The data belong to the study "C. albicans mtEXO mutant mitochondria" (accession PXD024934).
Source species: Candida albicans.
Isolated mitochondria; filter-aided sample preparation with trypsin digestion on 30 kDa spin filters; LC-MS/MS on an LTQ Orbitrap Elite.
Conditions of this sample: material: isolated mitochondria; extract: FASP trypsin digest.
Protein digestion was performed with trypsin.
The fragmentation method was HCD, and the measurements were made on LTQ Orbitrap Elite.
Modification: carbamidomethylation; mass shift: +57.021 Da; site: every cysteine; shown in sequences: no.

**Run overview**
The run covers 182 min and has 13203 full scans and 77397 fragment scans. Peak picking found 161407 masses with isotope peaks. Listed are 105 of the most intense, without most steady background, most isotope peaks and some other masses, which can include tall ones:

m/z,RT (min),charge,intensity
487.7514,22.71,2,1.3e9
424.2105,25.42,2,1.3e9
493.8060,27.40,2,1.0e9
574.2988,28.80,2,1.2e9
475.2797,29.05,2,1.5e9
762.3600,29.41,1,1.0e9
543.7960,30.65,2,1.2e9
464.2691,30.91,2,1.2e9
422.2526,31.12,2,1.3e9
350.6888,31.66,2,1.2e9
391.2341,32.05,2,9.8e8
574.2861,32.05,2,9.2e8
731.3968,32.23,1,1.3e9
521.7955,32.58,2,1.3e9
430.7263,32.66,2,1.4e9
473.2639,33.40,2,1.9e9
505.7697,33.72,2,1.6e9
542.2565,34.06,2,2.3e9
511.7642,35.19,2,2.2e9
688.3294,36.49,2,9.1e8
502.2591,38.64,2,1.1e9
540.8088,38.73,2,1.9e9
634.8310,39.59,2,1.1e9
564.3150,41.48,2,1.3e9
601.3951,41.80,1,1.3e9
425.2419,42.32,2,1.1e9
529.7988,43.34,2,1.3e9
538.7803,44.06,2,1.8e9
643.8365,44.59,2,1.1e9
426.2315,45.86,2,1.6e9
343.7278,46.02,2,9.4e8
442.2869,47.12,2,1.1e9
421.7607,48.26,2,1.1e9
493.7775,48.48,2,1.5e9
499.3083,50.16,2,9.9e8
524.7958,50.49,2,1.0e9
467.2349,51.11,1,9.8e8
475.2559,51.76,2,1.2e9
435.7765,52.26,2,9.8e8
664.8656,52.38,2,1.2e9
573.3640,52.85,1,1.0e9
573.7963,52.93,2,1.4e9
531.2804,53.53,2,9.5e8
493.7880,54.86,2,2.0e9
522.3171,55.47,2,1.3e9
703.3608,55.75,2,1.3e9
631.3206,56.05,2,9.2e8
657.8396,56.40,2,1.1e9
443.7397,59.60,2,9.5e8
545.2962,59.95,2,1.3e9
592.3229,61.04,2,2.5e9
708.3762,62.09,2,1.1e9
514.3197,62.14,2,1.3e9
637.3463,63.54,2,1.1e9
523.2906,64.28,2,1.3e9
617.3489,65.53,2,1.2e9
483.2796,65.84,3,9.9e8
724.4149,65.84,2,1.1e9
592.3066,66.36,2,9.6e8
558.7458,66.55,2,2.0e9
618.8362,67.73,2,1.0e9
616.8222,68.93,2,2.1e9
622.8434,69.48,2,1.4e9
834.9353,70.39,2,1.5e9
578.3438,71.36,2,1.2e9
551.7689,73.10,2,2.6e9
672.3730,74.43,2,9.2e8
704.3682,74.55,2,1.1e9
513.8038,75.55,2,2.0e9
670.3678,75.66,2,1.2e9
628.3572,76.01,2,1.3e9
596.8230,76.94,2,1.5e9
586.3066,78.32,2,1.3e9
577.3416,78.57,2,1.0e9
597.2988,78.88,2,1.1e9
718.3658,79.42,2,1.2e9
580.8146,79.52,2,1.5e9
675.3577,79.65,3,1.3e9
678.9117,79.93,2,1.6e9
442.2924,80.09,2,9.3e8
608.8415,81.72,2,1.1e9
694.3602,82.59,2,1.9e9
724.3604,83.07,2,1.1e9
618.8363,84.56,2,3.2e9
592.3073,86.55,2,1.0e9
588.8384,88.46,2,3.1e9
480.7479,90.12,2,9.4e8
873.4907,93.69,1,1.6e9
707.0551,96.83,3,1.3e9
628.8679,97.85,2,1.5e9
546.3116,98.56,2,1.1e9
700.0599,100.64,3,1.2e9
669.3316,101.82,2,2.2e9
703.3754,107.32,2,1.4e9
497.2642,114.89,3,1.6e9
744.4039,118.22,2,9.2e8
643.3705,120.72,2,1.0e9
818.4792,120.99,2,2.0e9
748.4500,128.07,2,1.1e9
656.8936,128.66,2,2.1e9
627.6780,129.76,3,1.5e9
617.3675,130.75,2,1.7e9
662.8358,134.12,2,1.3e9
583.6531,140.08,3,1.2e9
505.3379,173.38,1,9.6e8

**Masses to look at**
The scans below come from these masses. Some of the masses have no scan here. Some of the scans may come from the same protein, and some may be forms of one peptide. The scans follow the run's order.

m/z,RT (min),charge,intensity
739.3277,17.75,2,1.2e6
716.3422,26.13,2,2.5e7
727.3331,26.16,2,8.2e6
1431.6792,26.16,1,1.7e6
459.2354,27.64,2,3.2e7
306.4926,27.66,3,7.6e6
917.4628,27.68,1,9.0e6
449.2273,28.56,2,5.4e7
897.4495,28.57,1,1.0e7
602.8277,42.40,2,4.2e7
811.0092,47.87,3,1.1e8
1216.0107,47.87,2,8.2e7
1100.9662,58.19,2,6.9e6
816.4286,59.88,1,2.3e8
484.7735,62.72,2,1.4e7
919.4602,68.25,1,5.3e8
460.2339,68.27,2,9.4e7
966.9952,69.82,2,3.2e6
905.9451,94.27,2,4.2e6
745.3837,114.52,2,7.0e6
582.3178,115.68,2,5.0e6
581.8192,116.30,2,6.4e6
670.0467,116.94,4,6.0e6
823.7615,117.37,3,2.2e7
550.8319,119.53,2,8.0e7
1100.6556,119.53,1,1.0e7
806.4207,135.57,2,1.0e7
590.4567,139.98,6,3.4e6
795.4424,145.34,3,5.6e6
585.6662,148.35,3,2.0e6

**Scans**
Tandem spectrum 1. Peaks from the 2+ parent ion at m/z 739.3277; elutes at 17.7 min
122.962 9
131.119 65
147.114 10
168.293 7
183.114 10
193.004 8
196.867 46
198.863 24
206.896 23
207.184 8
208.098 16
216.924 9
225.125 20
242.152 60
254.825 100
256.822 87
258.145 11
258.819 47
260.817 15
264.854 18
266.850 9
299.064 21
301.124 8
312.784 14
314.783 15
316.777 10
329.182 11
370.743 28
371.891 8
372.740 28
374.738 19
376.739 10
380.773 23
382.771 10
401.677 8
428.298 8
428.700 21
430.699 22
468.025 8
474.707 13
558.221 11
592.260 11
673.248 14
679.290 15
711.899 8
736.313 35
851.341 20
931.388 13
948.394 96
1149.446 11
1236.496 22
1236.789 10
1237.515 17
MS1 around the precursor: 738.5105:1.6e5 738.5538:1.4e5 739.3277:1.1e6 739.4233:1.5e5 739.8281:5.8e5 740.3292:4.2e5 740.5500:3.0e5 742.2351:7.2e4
Fragment ions: 147.114 y1; 592.260 y5; 679.290 y6; 736.313 y7; 851.341 y8; 948.394 y9; 474.707 y9(2+); 1236.496 y12; 242.152 b2; 329.182 b3; 258.145 y2-18; 225.125 b2-17; 558.221 int(PN(+0.98)GSSN)
Candidate: LQSSNPN(+0.98)GSSNDEK
ID confidence: near certain, 99%
Alternatives: nothing close
Source protein: Uncharacterized protein (CAALFM_CR08520CA, A0A1D8PTR1)

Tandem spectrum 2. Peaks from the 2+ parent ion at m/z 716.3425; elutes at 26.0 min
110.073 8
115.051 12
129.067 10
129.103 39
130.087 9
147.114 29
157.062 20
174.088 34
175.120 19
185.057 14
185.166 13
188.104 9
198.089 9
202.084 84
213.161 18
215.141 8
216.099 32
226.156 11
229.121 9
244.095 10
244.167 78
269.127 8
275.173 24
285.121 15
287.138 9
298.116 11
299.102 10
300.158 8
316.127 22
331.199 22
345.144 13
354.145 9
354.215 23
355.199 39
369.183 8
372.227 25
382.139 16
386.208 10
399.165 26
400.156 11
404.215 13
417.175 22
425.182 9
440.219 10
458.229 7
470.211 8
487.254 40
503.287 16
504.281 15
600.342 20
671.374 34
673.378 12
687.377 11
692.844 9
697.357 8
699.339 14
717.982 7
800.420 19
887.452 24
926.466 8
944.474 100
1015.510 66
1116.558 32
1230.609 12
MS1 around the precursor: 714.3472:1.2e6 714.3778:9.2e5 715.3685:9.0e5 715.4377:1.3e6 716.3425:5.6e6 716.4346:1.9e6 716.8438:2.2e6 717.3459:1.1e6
Fragment ions: 147.114 y1; 244.167 y2; 372.227 y3; 487.254 y4; 600.342 y5; 671.374 y6; 800.420 y7; 887.452 y8; 944.474 y9; 1015.510 y10; 1116.558 y11; 1230.609 y12; 202.084 b2; 316.127 b3; 417.175 b4; 129.103 y1-18; 130.087 y1-17; 226.156 y2-18; 354.215 y3-18; 355.199 y3-17; 926.466 y9-18; 185.057 b2-17; 298.116 b3-18; 299.102 b3-17; 399.165 b4-18; 174.088 a2; 129.067 int(AG); 188.104 int(NT-28); 198.089 int(NT-18); 216.099 int(NT); 229.121 int(ID); 244.095 int(DQ); 269.127 int(NTA-18); 287.138 int(NTA); 300.158 int(AID); 345.144 int(AGSE)
Candidate: NSNTAGSEAIDQPK
ID confidence: near certain, 99%
Alternatives: nothing close
Source protein: Uncharacterized protein (CAALFM_CR08520CA, A0A1D8PTR1)

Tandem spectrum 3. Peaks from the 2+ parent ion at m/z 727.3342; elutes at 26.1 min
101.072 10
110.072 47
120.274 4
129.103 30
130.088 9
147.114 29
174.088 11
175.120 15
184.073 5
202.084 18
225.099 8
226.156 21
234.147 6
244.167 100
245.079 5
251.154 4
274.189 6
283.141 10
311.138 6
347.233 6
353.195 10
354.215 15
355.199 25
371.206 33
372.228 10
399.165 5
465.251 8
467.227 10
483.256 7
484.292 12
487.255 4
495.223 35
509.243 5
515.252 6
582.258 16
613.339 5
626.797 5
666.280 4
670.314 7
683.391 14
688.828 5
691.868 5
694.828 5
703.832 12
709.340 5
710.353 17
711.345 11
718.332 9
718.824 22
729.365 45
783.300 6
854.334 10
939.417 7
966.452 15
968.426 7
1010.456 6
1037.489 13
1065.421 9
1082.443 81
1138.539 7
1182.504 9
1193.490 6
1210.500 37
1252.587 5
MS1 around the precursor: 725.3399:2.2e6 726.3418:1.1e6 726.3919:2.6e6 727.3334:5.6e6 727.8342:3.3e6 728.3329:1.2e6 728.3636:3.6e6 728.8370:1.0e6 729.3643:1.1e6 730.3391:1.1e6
Against scan 2, this peptide measures about 21.98 Da heavier. Recurring here: scan 2's b2, y1, y2, y3 and y4. Moved by the same mass: that scan's y9 to 966.452, y10 to 1037.489, y11 to 1138.539, y12 to 1252.587.
Fragment ions: 147.114 y1; 244.167 y2; 372.228 y3; 487.255 y4; 966.452 y9; 1037.489 y10; 1138.539 y11; 1252.587 y12; 626.797 y12(2+); 670.314 y13(2+); 202.084 b2; 783.300 b8; 854.334 b9; 1082.443 b11; 1210.500 b12; 129.103 y1-18; 130.088 y1-17; 226.156 y2-18; 354.215 y3-18; 355.199 y3-17; 184.073 b2-18; 399.165 b4-18; 1065.421 b11-17; 174.088 a2; 1182.504 a12; 718.332 precursor-18(2+); 718.824 precursor-17(2+); 101.072 imm Q
Candidate: NSNTAGSEAIDQPK + a sodium ion in place of a proton (+21.982 Da) (site open)
ID confidence: very likely, 90%
Alternatives: nothing close
Source protein: Uncharacterized protein (CAALFM_CR08520CA, A0A1D8PTR1)

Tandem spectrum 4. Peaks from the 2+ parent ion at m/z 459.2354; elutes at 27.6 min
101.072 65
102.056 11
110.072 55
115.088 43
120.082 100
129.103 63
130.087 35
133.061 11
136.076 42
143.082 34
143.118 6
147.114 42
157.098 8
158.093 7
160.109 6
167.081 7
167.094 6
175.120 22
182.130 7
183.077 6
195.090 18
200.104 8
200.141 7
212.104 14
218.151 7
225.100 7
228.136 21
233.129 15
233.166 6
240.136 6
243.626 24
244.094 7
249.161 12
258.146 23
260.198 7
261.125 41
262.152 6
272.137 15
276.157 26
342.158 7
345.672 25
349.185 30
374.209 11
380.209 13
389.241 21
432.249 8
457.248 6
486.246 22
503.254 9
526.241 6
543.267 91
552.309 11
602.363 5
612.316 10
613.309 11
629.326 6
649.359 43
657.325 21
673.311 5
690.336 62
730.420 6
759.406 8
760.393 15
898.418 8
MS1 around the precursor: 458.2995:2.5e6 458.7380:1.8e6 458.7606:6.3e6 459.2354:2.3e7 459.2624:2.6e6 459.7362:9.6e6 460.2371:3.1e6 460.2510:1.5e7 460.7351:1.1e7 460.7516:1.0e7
Fragment ions: 175.120 y1; 262.152 y2; 349.185 y3; 486.246 y4; 243.626 y4(2+); 543.267 y5; 272.137 y5(2+); 690.336 y6; 345.672 y6(2+); 228.136 b3; 158.093 y1-17; 526.241 y5-17; 673.311 y6-17; 200.141 a3; 342.158 int(FGH); 110.072 imm H; 120.082 imm F
Candidate: GGLFGHSSR
ID confidence: near certain, 99%
Alternatives: nothing close
Source protein: Non-classical export protein 102 (NCE102, Q5ANE3)

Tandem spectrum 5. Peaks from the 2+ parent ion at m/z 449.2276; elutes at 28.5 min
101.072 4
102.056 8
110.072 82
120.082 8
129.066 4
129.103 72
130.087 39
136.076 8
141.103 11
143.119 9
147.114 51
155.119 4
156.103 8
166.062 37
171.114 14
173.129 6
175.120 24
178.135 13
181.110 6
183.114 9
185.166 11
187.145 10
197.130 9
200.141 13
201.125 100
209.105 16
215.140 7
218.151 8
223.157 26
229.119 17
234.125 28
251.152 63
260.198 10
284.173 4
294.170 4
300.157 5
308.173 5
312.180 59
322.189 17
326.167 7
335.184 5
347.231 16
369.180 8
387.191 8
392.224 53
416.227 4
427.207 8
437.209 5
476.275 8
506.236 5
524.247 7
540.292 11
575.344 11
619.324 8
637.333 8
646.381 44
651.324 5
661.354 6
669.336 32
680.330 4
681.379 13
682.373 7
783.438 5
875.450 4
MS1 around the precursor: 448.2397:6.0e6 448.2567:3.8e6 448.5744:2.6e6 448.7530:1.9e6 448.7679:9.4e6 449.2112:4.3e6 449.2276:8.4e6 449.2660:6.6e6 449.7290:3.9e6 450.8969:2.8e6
Fragment ions: 175.120 y1; 312.180 y2; 427.207 y3; 540.292 y4; 669.336 y5; 229.119 b2; 294.170 y2-18; 651.324 y5-18; 326.167 y5-18(2+); 201.125 a2; 102.056 imm E; 110.072 imm H
Candidate: DIEIDHR
ID confidence: near certain, 98%
Alternatives: nothing close
Source protein: Uncharacterized protein (CAALFM_CR08520CA, A0A1D8PTR1)
Another precursor seems to contribute: LHAVESLK [z=2] - 147.114 y1; 251.152 b2; 260.198 y2; 322.189 b3; 347.231 y3; 476.275 y4; 575.344 y5; 637.333 b6; 646.381 y6; 783.438 y7

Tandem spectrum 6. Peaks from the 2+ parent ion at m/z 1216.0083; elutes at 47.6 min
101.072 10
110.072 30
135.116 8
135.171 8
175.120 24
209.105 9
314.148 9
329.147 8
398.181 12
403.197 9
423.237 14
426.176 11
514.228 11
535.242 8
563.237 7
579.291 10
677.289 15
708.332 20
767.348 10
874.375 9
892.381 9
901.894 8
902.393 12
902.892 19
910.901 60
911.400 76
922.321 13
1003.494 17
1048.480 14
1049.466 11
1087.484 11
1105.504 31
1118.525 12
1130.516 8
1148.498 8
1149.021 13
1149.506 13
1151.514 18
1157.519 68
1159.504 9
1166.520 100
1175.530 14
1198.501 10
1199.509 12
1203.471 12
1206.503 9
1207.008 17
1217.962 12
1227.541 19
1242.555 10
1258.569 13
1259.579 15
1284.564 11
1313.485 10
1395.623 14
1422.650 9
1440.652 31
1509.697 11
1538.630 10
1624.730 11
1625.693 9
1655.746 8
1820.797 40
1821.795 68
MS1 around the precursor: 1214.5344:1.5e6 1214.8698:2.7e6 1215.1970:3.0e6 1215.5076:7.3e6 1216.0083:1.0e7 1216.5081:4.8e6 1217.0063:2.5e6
Fragment ions: 175.120 y1; 1003.494 y10; 1118.525 y11; 1509.697 y14; 209.105 b2; 922.321 b8; 1313.485 b11; 1207.008 precursor-18(2+); 101.072 imm Q; 110.072 imm H
Candidate: AHSCSNQDYLDDNNIAQGSSGR plus a sodium ion in place of a proton (+21.982 Da), site not determined
ID confidence: toss-up, 40%
Alternatives: nothing close
Source protein: Non-classical export protein 102 (NCE102, Q5ANE3), if the peptide is right

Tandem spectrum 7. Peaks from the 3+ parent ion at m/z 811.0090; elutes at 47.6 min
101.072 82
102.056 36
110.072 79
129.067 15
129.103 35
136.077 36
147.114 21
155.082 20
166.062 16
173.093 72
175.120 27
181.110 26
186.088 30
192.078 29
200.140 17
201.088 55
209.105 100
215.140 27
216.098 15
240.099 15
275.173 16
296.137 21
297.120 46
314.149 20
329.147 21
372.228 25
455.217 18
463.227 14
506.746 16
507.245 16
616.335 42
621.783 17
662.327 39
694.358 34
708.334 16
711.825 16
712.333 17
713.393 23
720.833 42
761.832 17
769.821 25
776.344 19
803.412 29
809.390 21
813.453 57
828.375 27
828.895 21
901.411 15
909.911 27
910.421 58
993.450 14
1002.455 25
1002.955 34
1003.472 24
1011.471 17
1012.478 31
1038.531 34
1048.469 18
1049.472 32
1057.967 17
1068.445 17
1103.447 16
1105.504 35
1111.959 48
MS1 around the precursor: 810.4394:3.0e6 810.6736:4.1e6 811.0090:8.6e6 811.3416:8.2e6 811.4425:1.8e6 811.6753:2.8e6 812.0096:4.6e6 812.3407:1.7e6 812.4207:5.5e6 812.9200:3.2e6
Fragment ions: 175.120 y1; 463.227 y5; 662.327 y7; 1068.445 y19(2+); 1111.959 y20(2+); 209.105 b2; 296.137 b3; 1103.447 y20-17(2+); 181.110 a2; 101.072 imm Q; 110.072 imm H; 136.077 imm Y
Candidate: AHSCSNQDYLDDNNIAQGSSGR with a sodium ion in place of a proton (+21.982 Da); the site is not settled
ID confidence: toss-up, 40%
Alternatives: nothing close
Source protein: Non-classical export protein 102 (NCE102, Q5ANE3), if the peptide is right

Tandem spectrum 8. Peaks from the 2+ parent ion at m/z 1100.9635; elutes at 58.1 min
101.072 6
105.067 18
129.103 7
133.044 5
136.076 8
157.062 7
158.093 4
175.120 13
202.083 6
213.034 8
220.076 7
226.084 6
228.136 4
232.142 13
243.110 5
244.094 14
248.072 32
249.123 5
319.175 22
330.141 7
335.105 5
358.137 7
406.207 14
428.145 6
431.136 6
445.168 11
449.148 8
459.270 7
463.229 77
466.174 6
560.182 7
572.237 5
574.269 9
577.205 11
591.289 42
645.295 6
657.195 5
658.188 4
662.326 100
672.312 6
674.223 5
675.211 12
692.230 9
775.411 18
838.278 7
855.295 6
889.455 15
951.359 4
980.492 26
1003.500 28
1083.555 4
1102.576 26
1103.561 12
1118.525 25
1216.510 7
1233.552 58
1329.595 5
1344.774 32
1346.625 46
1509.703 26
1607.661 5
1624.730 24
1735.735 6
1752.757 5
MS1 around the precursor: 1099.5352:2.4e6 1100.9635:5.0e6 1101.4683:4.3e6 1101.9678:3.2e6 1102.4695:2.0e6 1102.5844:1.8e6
Fragment ions: 175.120 y1; 232.142 y2; 319.175 y3; 406.207 y4; 463.229 y5; 591.289 y6; 662.326 y7; 775.411 y8; 889.455 y9; 1003.500 y10; 1118.525 y11; 1233.552 y12; 1509.703 y14; 1624.730 y15; 248.072 b2; 335.105 b3; 449.148 b4; 577.205 b5; 692.230 b6; 855.295 b7; 158.093 y1-17; 645.295 y7-17; 431.136 b4-18; 560.182 b5-17; 674.223 b6-18; 675.211 b6-17; 838.278 b7-17; 951.359 b8-17; 220.076 a2; 202.083 int(SN); 228.136 int(NI); 243.110 int(NQ); 244.094 int(QD); 330.141 int(SNQ); 358.137 int(NQD); 445.168 int(SNQD); 101.072 imm Q; 133.044 imm C(cam); 136.076 imm Y
Candidate: SCSNQDYLDDNNIAQGSSGR
ID confidence: near certain, 99%
Alternatives: nothing close
Source protein: Non-classical export protein 102 (NCE102, Q5ANE3)

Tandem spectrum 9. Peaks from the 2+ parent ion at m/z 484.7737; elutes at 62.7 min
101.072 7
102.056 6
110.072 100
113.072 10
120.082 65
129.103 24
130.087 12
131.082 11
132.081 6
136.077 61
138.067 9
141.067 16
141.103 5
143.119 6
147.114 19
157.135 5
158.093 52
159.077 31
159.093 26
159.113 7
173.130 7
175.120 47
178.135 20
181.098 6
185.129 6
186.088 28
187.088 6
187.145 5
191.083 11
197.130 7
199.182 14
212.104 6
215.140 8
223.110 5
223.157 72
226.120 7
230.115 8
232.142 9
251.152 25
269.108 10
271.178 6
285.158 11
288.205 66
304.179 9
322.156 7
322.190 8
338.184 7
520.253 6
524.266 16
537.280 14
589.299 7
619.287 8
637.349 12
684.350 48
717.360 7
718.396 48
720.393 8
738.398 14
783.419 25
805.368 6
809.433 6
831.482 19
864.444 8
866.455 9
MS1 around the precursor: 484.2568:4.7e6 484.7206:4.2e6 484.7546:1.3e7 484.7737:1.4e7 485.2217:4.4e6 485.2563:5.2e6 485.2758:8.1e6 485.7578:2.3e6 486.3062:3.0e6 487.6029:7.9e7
Fragment ions: 175.120 y1; 288.205 y2; 718.396 y6; 831.482 y7; 251.152 b2; 322.190 b3; 158.093 y1-17; 271.178 y2-17; 304.179 b3-18; 223.157 a2; 110.072 imm H
Candidate: HIAIMDLR
ID confidence: near certain, 99%
Alternatives: nothing close
Source protein: Uncharacterized protein (CAALFM_C501710CA, A0A1D8PN78)
Another precursor seems to contribute: TGATLWYR [z=2] - 159.077 b2; 230.115 b3; 338.184 y2; 524.266 y3; 637.349 y4; 738.398 y5; 809.433 y6; 866.455 y7

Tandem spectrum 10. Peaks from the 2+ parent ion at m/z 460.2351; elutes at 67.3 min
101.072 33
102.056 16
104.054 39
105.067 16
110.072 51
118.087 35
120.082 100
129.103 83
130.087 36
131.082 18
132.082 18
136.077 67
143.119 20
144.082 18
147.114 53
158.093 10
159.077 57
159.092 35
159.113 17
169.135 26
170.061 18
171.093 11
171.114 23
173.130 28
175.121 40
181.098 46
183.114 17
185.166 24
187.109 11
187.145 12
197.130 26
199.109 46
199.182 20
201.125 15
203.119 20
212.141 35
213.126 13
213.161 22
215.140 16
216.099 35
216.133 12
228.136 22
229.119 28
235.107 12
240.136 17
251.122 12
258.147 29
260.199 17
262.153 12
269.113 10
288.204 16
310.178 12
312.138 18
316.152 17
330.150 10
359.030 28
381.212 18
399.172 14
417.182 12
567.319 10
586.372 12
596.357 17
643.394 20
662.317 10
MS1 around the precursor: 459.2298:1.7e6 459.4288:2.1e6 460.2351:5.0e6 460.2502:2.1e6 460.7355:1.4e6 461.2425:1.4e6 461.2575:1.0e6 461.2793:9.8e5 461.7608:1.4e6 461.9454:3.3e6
Fragment ions: 118.087 y1; 662.317 y6; 159.077 b2; 258.147 b3; 228.136 y2-18; 229.119 y2-17; 316.152 y3-17; 240.136 b3-18; 131.082 a2; 101.072 imm Q; 104.054 imm M
Candidate: TGVPTMSQV
ID confidence: very likely, 90%
Alternatives: nothing close
Source protein: Non-classical export protein 102 (NCE102, Q5ANE3)

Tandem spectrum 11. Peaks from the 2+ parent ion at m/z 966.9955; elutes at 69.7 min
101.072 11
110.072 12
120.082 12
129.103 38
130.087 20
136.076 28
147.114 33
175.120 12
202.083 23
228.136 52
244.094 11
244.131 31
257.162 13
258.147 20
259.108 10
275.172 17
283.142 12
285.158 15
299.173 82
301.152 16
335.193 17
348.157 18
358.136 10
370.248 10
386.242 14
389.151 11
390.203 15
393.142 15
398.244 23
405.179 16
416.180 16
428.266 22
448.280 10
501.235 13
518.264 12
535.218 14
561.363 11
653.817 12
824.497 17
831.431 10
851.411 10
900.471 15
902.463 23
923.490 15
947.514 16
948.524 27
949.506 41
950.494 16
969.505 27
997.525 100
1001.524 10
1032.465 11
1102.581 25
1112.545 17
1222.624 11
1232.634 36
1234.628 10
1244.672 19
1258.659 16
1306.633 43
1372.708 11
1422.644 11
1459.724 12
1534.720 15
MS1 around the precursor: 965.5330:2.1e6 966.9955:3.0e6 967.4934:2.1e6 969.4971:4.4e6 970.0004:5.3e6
Fragment ions: 147.114 y1; 275.172 y2; 390.203 y3; 1306.633 y11; 653.817 y11(2+); 1534.720 y13; 228.136 b2; 299.173 b3; 398.244 b4; 129.103 y1-18; 130.087 y1-17; 257.162 y2-18; 258.147 y2-17; 501.235 y4-18; 370.248 a4; 285.158 int(NAV); 101.072 imm Q; 120.082 imm F
Candidate: INAVIDPEKNFTAEDQK with an M+1 precursor
ID confidence: very likely, 90%
Alternatives: nothing close
Source protein: Uncharacterized protein (CAALFM_CR08520CA, A0A1D8PTR1)

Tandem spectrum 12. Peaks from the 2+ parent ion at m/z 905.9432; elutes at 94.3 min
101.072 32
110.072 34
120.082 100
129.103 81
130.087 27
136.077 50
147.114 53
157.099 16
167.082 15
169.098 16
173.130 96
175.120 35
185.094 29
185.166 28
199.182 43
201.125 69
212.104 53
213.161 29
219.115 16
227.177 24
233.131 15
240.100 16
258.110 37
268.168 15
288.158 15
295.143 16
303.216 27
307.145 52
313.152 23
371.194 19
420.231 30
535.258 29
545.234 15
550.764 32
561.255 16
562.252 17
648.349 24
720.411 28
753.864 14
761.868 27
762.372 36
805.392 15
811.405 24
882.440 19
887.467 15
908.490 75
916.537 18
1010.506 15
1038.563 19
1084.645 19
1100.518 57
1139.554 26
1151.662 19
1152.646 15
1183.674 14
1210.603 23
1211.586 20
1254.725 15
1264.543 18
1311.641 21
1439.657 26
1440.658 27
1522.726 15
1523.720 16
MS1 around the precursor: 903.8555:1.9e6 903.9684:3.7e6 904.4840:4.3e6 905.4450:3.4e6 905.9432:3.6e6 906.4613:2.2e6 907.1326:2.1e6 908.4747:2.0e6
Fragment ions: 147.114 y1; 307.145 y2; 420.231 y3; 535.258 y4; 648.349 y5; 811.405 y6; 882.440 y7; 1010.506 y8; 1139.554 y9; 1311.641 y11; 1522.726 y13; 761.868 y13(2+); 805.392 y14(2+); 201.125 b2; 288.158 b3; 129.103 y1-18; 130.087 y1-17; 173.130 a2; 295.143 int(PNT-18); 313.152 int(PNT); 101.072 imm Q; 136.077 imm Y; 762.372 y13(2+)+i; 1523.720 y13+i
Candidate: TVSPNTAEQAYLDLCK with an M+1 precursor
ID confidence: near certain, 99%
Alternatives: nothing close
Source protein: Thymidylate synthase (TMP1, P12461)

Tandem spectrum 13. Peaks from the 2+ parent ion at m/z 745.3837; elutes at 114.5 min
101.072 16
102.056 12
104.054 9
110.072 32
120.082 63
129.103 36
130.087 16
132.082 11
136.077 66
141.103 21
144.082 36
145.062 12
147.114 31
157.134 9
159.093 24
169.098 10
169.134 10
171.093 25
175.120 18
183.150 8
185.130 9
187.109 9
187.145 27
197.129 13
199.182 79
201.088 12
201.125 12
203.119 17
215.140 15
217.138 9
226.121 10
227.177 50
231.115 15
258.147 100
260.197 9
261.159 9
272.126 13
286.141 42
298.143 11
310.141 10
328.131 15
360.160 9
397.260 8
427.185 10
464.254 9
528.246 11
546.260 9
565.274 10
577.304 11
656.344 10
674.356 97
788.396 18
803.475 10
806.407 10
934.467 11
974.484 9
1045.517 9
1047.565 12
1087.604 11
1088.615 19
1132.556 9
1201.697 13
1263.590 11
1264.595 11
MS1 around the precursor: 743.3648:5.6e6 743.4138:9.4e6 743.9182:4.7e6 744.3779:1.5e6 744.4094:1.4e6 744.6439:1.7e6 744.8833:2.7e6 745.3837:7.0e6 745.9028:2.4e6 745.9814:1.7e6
Fragment ions: 147.114 y1; 577.304 y5; 674.356 y6; 788.396 y7; 974.484 y8; 1045.517 y9; 1132.556 y10; 1263.590 y11; 227.177 b2; 129.103 y1-18; 130.087 y1-17; 201.125 y2-17; 656.344 y6-18; 199.182 a2; 310.141 int(PPD); 360.160 int(PDF); 528.246 int(PPDFA); 104.054 imm M; 120.082 imm F; 159.093 imm W; 1264.595 y11+i
Candidate: IIMSAWNPPDFAK
ID confidence: near certain, 99%
Alternatives: nothing close
Source protein: Thymidylate synthase (TMP1, P12461)

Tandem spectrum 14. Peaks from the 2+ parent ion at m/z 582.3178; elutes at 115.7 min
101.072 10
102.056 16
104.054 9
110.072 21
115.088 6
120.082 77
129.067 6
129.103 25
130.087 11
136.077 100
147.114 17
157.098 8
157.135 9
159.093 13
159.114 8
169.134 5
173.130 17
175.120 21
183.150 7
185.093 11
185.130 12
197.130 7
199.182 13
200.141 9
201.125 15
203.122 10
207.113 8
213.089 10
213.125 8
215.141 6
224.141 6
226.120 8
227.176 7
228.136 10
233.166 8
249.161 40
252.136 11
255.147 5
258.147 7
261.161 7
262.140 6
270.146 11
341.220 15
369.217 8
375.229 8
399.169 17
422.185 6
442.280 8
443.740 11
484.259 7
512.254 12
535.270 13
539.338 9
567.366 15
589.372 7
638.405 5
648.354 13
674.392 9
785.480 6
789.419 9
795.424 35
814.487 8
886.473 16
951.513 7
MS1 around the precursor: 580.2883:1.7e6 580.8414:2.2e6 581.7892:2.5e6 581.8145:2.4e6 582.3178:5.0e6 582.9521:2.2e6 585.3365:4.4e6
Fragment ions: 147.114 y1; 262.140 y2; 375.229 y3; 674.392 y5; 789.419 y6; 886.473 y7; 443.740 y7(2+); 129.103 y1-18; 130.087 y1-17; 249.161 a2; 399.169 int(PDW); 512.254 int(LPDW); 136.077 imm Y; 159.093 imm W
Candidate: YLPDWLIDK with an M+1 precursor
ID confidence: very likely, 90%
Alternatives: nothing close
Source protein: Uncharacterized protein (CAALFM_C501710CA, A0A1D8PN78)

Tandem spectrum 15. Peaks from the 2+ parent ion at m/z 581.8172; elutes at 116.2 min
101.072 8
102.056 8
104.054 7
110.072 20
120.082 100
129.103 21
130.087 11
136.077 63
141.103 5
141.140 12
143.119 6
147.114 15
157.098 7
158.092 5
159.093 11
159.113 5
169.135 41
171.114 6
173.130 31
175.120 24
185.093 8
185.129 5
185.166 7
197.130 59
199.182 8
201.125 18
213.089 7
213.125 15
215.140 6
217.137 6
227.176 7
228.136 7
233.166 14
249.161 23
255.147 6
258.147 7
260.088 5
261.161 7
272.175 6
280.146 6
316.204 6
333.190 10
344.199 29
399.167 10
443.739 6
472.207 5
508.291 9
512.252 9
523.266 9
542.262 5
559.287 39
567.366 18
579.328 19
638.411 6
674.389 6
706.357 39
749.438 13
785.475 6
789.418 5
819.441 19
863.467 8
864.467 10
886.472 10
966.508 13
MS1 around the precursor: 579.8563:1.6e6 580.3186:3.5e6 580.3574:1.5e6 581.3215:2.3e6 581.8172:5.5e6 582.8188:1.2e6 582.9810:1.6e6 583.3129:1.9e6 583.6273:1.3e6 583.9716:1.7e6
Fragment ions: 147.114 y1; 674.389 y5; 789.418 y6; 886.472 y7; 443.739 y7(2+); 129.103 y1-18; 130.087 y1-17; 249.161 a2; 136.077 imm Y; 159.093 imm W
Candidate: YLPDWLIDK
ID confidence: likely, 65%
Alternatives: nothing close
Source protein: Uncharacterized protein (CAALFM_C501710CA, A0A1D8PN78), if the peptide is right

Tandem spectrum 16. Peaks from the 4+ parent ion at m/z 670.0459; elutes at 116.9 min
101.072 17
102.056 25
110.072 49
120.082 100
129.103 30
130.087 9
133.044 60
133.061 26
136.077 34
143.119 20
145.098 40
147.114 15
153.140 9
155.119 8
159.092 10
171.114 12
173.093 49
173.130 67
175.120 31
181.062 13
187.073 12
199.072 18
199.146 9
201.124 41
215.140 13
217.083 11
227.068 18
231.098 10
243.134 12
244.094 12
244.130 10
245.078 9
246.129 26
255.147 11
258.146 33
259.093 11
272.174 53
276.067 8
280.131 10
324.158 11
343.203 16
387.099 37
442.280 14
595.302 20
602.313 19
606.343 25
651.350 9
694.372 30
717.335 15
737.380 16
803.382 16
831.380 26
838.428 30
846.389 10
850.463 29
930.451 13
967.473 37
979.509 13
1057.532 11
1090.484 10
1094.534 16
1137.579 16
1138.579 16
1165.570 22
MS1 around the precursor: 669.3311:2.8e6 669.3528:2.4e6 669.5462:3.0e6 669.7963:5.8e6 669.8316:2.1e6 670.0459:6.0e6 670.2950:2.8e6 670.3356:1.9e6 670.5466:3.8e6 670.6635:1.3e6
Fragment ions: no ion series assigned
Candidate: not identified

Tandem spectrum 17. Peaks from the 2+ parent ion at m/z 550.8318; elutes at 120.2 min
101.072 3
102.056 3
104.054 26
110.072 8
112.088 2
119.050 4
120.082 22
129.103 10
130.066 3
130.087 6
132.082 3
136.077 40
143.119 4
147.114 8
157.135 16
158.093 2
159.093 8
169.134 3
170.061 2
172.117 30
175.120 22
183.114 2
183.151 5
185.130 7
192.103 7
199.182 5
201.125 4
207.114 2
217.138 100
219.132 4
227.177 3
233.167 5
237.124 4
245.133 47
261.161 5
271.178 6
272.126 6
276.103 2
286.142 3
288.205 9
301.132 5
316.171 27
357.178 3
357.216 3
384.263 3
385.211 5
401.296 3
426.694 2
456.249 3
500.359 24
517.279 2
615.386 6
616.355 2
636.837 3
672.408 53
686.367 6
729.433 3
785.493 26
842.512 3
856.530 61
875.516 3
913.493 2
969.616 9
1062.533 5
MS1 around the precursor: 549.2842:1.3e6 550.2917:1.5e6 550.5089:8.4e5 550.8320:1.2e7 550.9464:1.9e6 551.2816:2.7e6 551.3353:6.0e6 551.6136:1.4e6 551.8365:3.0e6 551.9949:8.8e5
Fragment ions: 175.120 y1; 288.205 y2; 500.359 y4; 615.386 y5; 672.408 y6; 785.493 y7; 856.530 y8; 969.616 y9; 245.133 b2; 316.171 b3; 158.093 y1-17; 271.178 y2-17; 384.263 y3-17; 217.138 a2; 157.135 int(LA-28); 185.130 int(LA); 199.182 int(IL-28); 227.177 int(IL); 272.126 int(GDV); 286.142 int(IGD); 357.178 int(AIGD); 385.211 int(IGDV); 104.054 imm M; 112.088 imm R-17
Candidate: MLAIGDVILR
ID confidence: near certain, 99%
Alternatives: nothing close
Source protein: Non-classical export protein 102 (NCE102, Q5ANE3)

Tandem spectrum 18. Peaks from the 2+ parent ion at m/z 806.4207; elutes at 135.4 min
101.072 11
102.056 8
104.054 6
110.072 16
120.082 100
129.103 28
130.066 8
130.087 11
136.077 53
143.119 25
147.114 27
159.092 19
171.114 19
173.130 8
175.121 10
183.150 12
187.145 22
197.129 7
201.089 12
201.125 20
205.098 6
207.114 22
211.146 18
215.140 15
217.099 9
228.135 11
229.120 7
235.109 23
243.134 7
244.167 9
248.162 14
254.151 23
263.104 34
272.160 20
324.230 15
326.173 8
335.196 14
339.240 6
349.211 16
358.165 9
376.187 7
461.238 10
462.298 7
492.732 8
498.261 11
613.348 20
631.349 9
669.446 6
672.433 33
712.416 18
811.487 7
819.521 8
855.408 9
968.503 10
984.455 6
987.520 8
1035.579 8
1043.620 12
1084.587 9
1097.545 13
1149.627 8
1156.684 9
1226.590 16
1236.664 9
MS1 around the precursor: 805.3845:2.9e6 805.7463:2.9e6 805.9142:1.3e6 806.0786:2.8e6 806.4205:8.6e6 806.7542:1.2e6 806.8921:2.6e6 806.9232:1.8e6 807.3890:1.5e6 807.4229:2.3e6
Fragment ions: 147.114 y1; 248.162 y2; 349.211 y3; 462.298 y4; 672.433 y6; 1035.579 y9; 1149.627 y10; 1236.664 y11; 263.104 b2; 376.187 b3; 129.103 y1-18; 130.087 y1-17; 235.109 a2; 324.230 int(PLL); 120.082 imm F
Candidate: FDLSNDTFPLLTTK
ID confidence: near certain, 99%
Alternatives: nothing close
Source protein: Thymidylate synthase (TMP1, P12461)

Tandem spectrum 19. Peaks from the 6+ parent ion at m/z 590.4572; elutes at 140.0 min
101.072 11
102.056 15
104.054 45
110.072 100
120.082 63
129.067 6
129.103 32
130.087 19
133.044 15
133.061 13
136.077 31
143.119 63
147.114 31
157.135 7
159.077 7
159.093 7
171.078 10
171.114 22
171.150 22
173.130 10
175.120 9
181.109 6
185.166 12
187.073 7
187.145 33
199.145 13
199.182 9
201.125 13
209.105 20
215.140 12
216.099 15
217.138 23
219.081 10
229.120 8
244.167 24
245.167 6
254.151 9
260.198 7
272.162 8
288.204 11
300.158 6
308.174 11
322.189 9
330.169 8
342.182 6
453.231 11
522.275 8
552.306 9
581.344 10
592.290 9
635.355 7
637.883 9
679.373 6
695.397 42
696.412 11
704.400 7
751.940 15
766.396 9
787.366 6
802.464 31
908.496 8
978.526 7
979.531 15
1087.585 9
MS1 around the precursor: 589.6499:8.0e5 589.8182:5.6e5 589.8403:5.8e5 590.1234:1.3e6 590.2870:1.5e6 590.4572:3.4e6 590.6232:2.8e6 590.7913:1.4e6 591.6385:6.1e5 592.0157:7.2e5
Fragment ions: 147.114 y1; 260.198 y2; 696.412 y6; 1087.585 y9; 453.231 b4; 552.306 b5; 766.396 b7; 129.103 y1-18; 130.087 y1-17; 217.138 a2; 254.151 int(TLG-18); 272.162 int(TLG); 300.158 int(IDA); 308.174 int(AHV); 322.189 int(IAH); 102.056 imm E; 104.054 imm M; 110.072 imm H; 120.082 imm F; 133.044 imm C(cam); 136.077 imm Y
Candidate: MIAHVVDMDCGEFIHTLGDAHVYLDHIDALK with an M+2 precursor
ID confidence: toss-up, 60%
Alternatives: nothing close
Source protein: Thymidylate synthase (TMP1, P12461), if the peptide is right

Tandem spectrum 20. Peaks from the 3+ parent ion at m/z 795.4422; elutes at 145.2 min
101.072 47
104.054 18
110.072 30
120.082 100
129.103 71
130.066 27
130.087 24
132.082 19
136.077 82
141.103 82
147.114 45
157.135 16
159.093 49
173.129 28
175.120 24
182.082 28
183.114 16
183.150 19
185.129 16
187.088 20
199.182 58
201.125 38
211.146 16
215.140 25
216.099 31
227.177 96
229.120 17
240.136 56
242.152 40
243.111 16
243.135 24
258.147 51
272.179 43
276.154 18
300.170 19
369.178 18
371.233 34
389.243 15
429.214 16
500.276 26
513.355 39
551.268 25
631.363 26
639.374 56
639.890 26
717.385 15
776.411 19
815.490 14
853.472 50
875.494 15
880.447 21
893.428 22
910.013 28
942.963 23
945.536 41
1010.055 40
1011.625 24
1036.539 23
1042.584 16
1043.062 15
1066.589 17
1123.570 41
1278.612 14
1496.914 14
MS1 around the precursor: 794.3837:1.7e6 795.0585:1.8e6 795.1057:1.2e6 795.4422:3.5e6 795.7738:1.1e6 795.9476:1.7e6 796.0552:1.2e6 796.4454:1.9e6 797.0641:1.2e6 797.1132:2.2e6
Fragment ions: 147.114 y1; 276.154 y2; 389.243 y3; 1011.625 y9; 1496.914 y13; 1042.584 y18(2+); 300.170 b2; 129.103 y1-18; 130.087 y1-17; 258.147 y2-18; 130.066 y2-17(2+); 371.233 y3-18; 272.179 a2; 101.072 imm Q; 120.082 imm F; 159.093 imm W
Candidate: LWTDENQPIFKPDIAIILEK with an M+1 precursor
ID confidence: very likely, 85%
Alternatives: nothing close
Source protein: Uncharacterized protein (CAALFM_C501710CA, A0A1D8PN78)

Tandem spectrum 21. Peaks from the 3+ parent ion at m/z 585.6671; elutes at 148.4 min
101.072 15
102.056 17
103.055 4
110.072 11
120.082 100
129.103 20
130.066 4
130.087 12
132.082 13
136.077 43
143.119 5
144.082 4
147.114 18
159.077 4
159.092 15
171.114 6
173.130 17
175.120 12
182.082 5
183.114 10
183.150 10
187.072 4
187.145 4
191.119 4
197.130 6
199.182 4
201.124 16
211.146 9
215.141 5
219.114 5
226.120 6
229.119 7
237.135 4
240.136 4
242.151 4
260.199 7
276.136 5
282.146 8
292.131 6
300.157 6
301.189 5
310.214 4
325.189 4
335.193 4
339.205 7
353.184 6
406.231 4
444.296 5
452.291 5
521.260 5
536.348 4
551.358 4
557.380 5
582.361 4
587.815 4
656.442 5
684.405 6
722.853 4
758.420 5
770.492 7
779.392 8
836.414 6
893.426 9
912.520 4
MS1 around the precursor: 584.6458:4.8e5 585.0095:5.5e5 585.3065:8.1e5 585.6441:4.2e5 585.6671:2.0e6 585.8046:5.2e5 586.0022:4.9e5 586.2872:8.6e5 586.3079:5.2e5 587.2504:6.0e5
Fragment ions: 147.114 y1; 260.199 y2; 187.145 y3(2+); 536.348 y4; 912.520 y7; 197.130 b2; 310.214 b3; 551.358 b5; 129.103 y1-18; 130.087 y1-17; 452.291 int(PIIQ); 101.072 imm Q; 102.056 imm E; 120.082 imm F; 136.077 imm Y
Candidate: VPIIQYETFQYLLK
ID confidence: near certain, 99%
Alternatives: nothing close
Source protein: Uncharacterized protein (CAALFM_C501710CA, A0A1D8PN78)

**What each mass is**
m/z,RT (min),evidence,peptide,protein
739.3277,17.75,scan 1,LQSSNPN(+0.98)GSSNDEK,Uncharacterized protein (A0A1D8PTR1)
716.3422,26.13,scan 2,NSNTAGSEAIDQPK,Uncharacterized protein (A0A1D8PTR1)
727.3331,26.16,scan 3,NSNTAGSEAIDQPK + a sodium ion in place of a proton (+21.982 Da) (site open),Uncharacterized protein (A0A1D8PTR1)
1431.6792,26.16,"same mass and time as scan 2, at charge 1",NSNTAGSEAIDQPK,Uncharacterized protein (A0A1D8PTR1)
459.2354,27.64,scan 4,GGLFGHSSR,NCE102
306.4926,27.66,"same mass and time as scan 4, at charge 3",GGLFGHSSR,NCE102
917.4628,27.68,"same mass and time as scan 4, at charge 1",GGLFGHSSR,NCE102
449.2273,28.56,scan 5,DIEIDHR,Uncharacterized protein (A0A1D8PTR1)
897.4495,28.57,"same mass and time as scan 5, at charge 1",DIEIDHR,Uncharacterized protein (A0A1D8PTR1)
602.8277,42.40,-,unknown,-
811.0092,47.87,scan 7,"AHSCSNQDYLDDNNIAQGSSGR and a sodium ion in place of a proton (+21.982 Da), position not fixed by the fragments (only a guess)","NCE102, if the peptide is right"
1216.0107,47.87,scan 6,AHSCSNQDYLDDNNIAQGSSGR with a sodium ion in place of a proton (+21.982 Da) (unlocalised) (only a guess),"NCE102, if the peptide is right"
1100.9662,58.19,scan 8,SCSNQDYLDDNNIAQGSSGR,NCE102
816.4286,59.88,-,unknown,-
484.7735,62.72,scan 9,HIAIMDLR,Uncharacterized protein (A0A1D8PN78)
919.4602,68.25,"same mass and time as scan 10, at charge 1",TGVPTMSQV,NCE102
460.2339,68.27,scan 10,TGVPTMSQV,NCE102
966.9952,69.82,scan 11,INAVIDPEKNFTAEDQK with an M+1 precursor,Uncharacterized protein (A0A1D8PTR1)
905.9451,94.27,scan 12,TVSPNTAEQAYLDLCK with an M+1 precursor,TMP1
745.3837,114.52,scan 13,IIMSAWNPPDFAK,TMP1
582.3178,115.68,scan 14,YLPDWLIDK with an M+1 precursor,Uncharacterized protein (A0A1D8PN78)
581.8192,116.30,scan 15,YLPDWLIDK (uncertain),"Uncharacterized protein (A0A1D8PN78), if the peptide is right"
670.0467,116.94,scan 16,unknown,-
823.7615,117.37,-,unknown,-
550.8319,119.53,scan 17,MLAIGDVILR,NCE102
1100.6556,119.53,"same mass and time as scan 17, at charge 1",MLAIGDVILR,NCE102
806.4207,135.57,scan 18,FDLSNDTFPLLTTK,TMP1
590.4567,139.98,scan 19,MIAHVVDMDCGEFIHTLGDAHVYLDHIDALK with an M+2 precursor (uncertain),"TMP1, if the peptide is right"
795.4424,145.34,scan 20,LWTDENQPIFKPDIAIILEK with an M+1 precursor,Uncharacterized protein (A0A1D8PN78)
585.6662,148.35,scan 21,VPIIQYETFQYLLK,Uncharacterized protein (A0A1D8PN78)

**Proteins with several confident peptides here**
- Scans 1, 2, 3, 5 and 11: 4 peptides of Uncharacterized protein (CAALFM_CR08520CA, A0A1D8PTR1). These scans cover residues 43-63, 72-88 and 97-110 of its 110 residues.
- Scans 4, 8, 10 and 17: 4 peptides of Non-classical export protein 102 (NCE102, Q5ANE3). These scans cover residues 1-10, 98-117, 149-157 and 162-170 of its 170 residues. Scans 6 and 7 may belong here too.
- Scans 9, 14, 20 and 21: 4 peptides of Uncharacterized protein (CAALFM_C501710CA, A0A1D8PN78). These scans cover residues 193-206, 348-367, 560-567 and 656-664 of its 738 residues. Scan 15 may belong here too.
- Scans 12, 13 and 18: 3 peptides of Thymidylate synthase (TMP1, P12461). These scans cover residues 2-17, 45-58 and 158-170 of its 315 residues. Scan 19 may belong here too.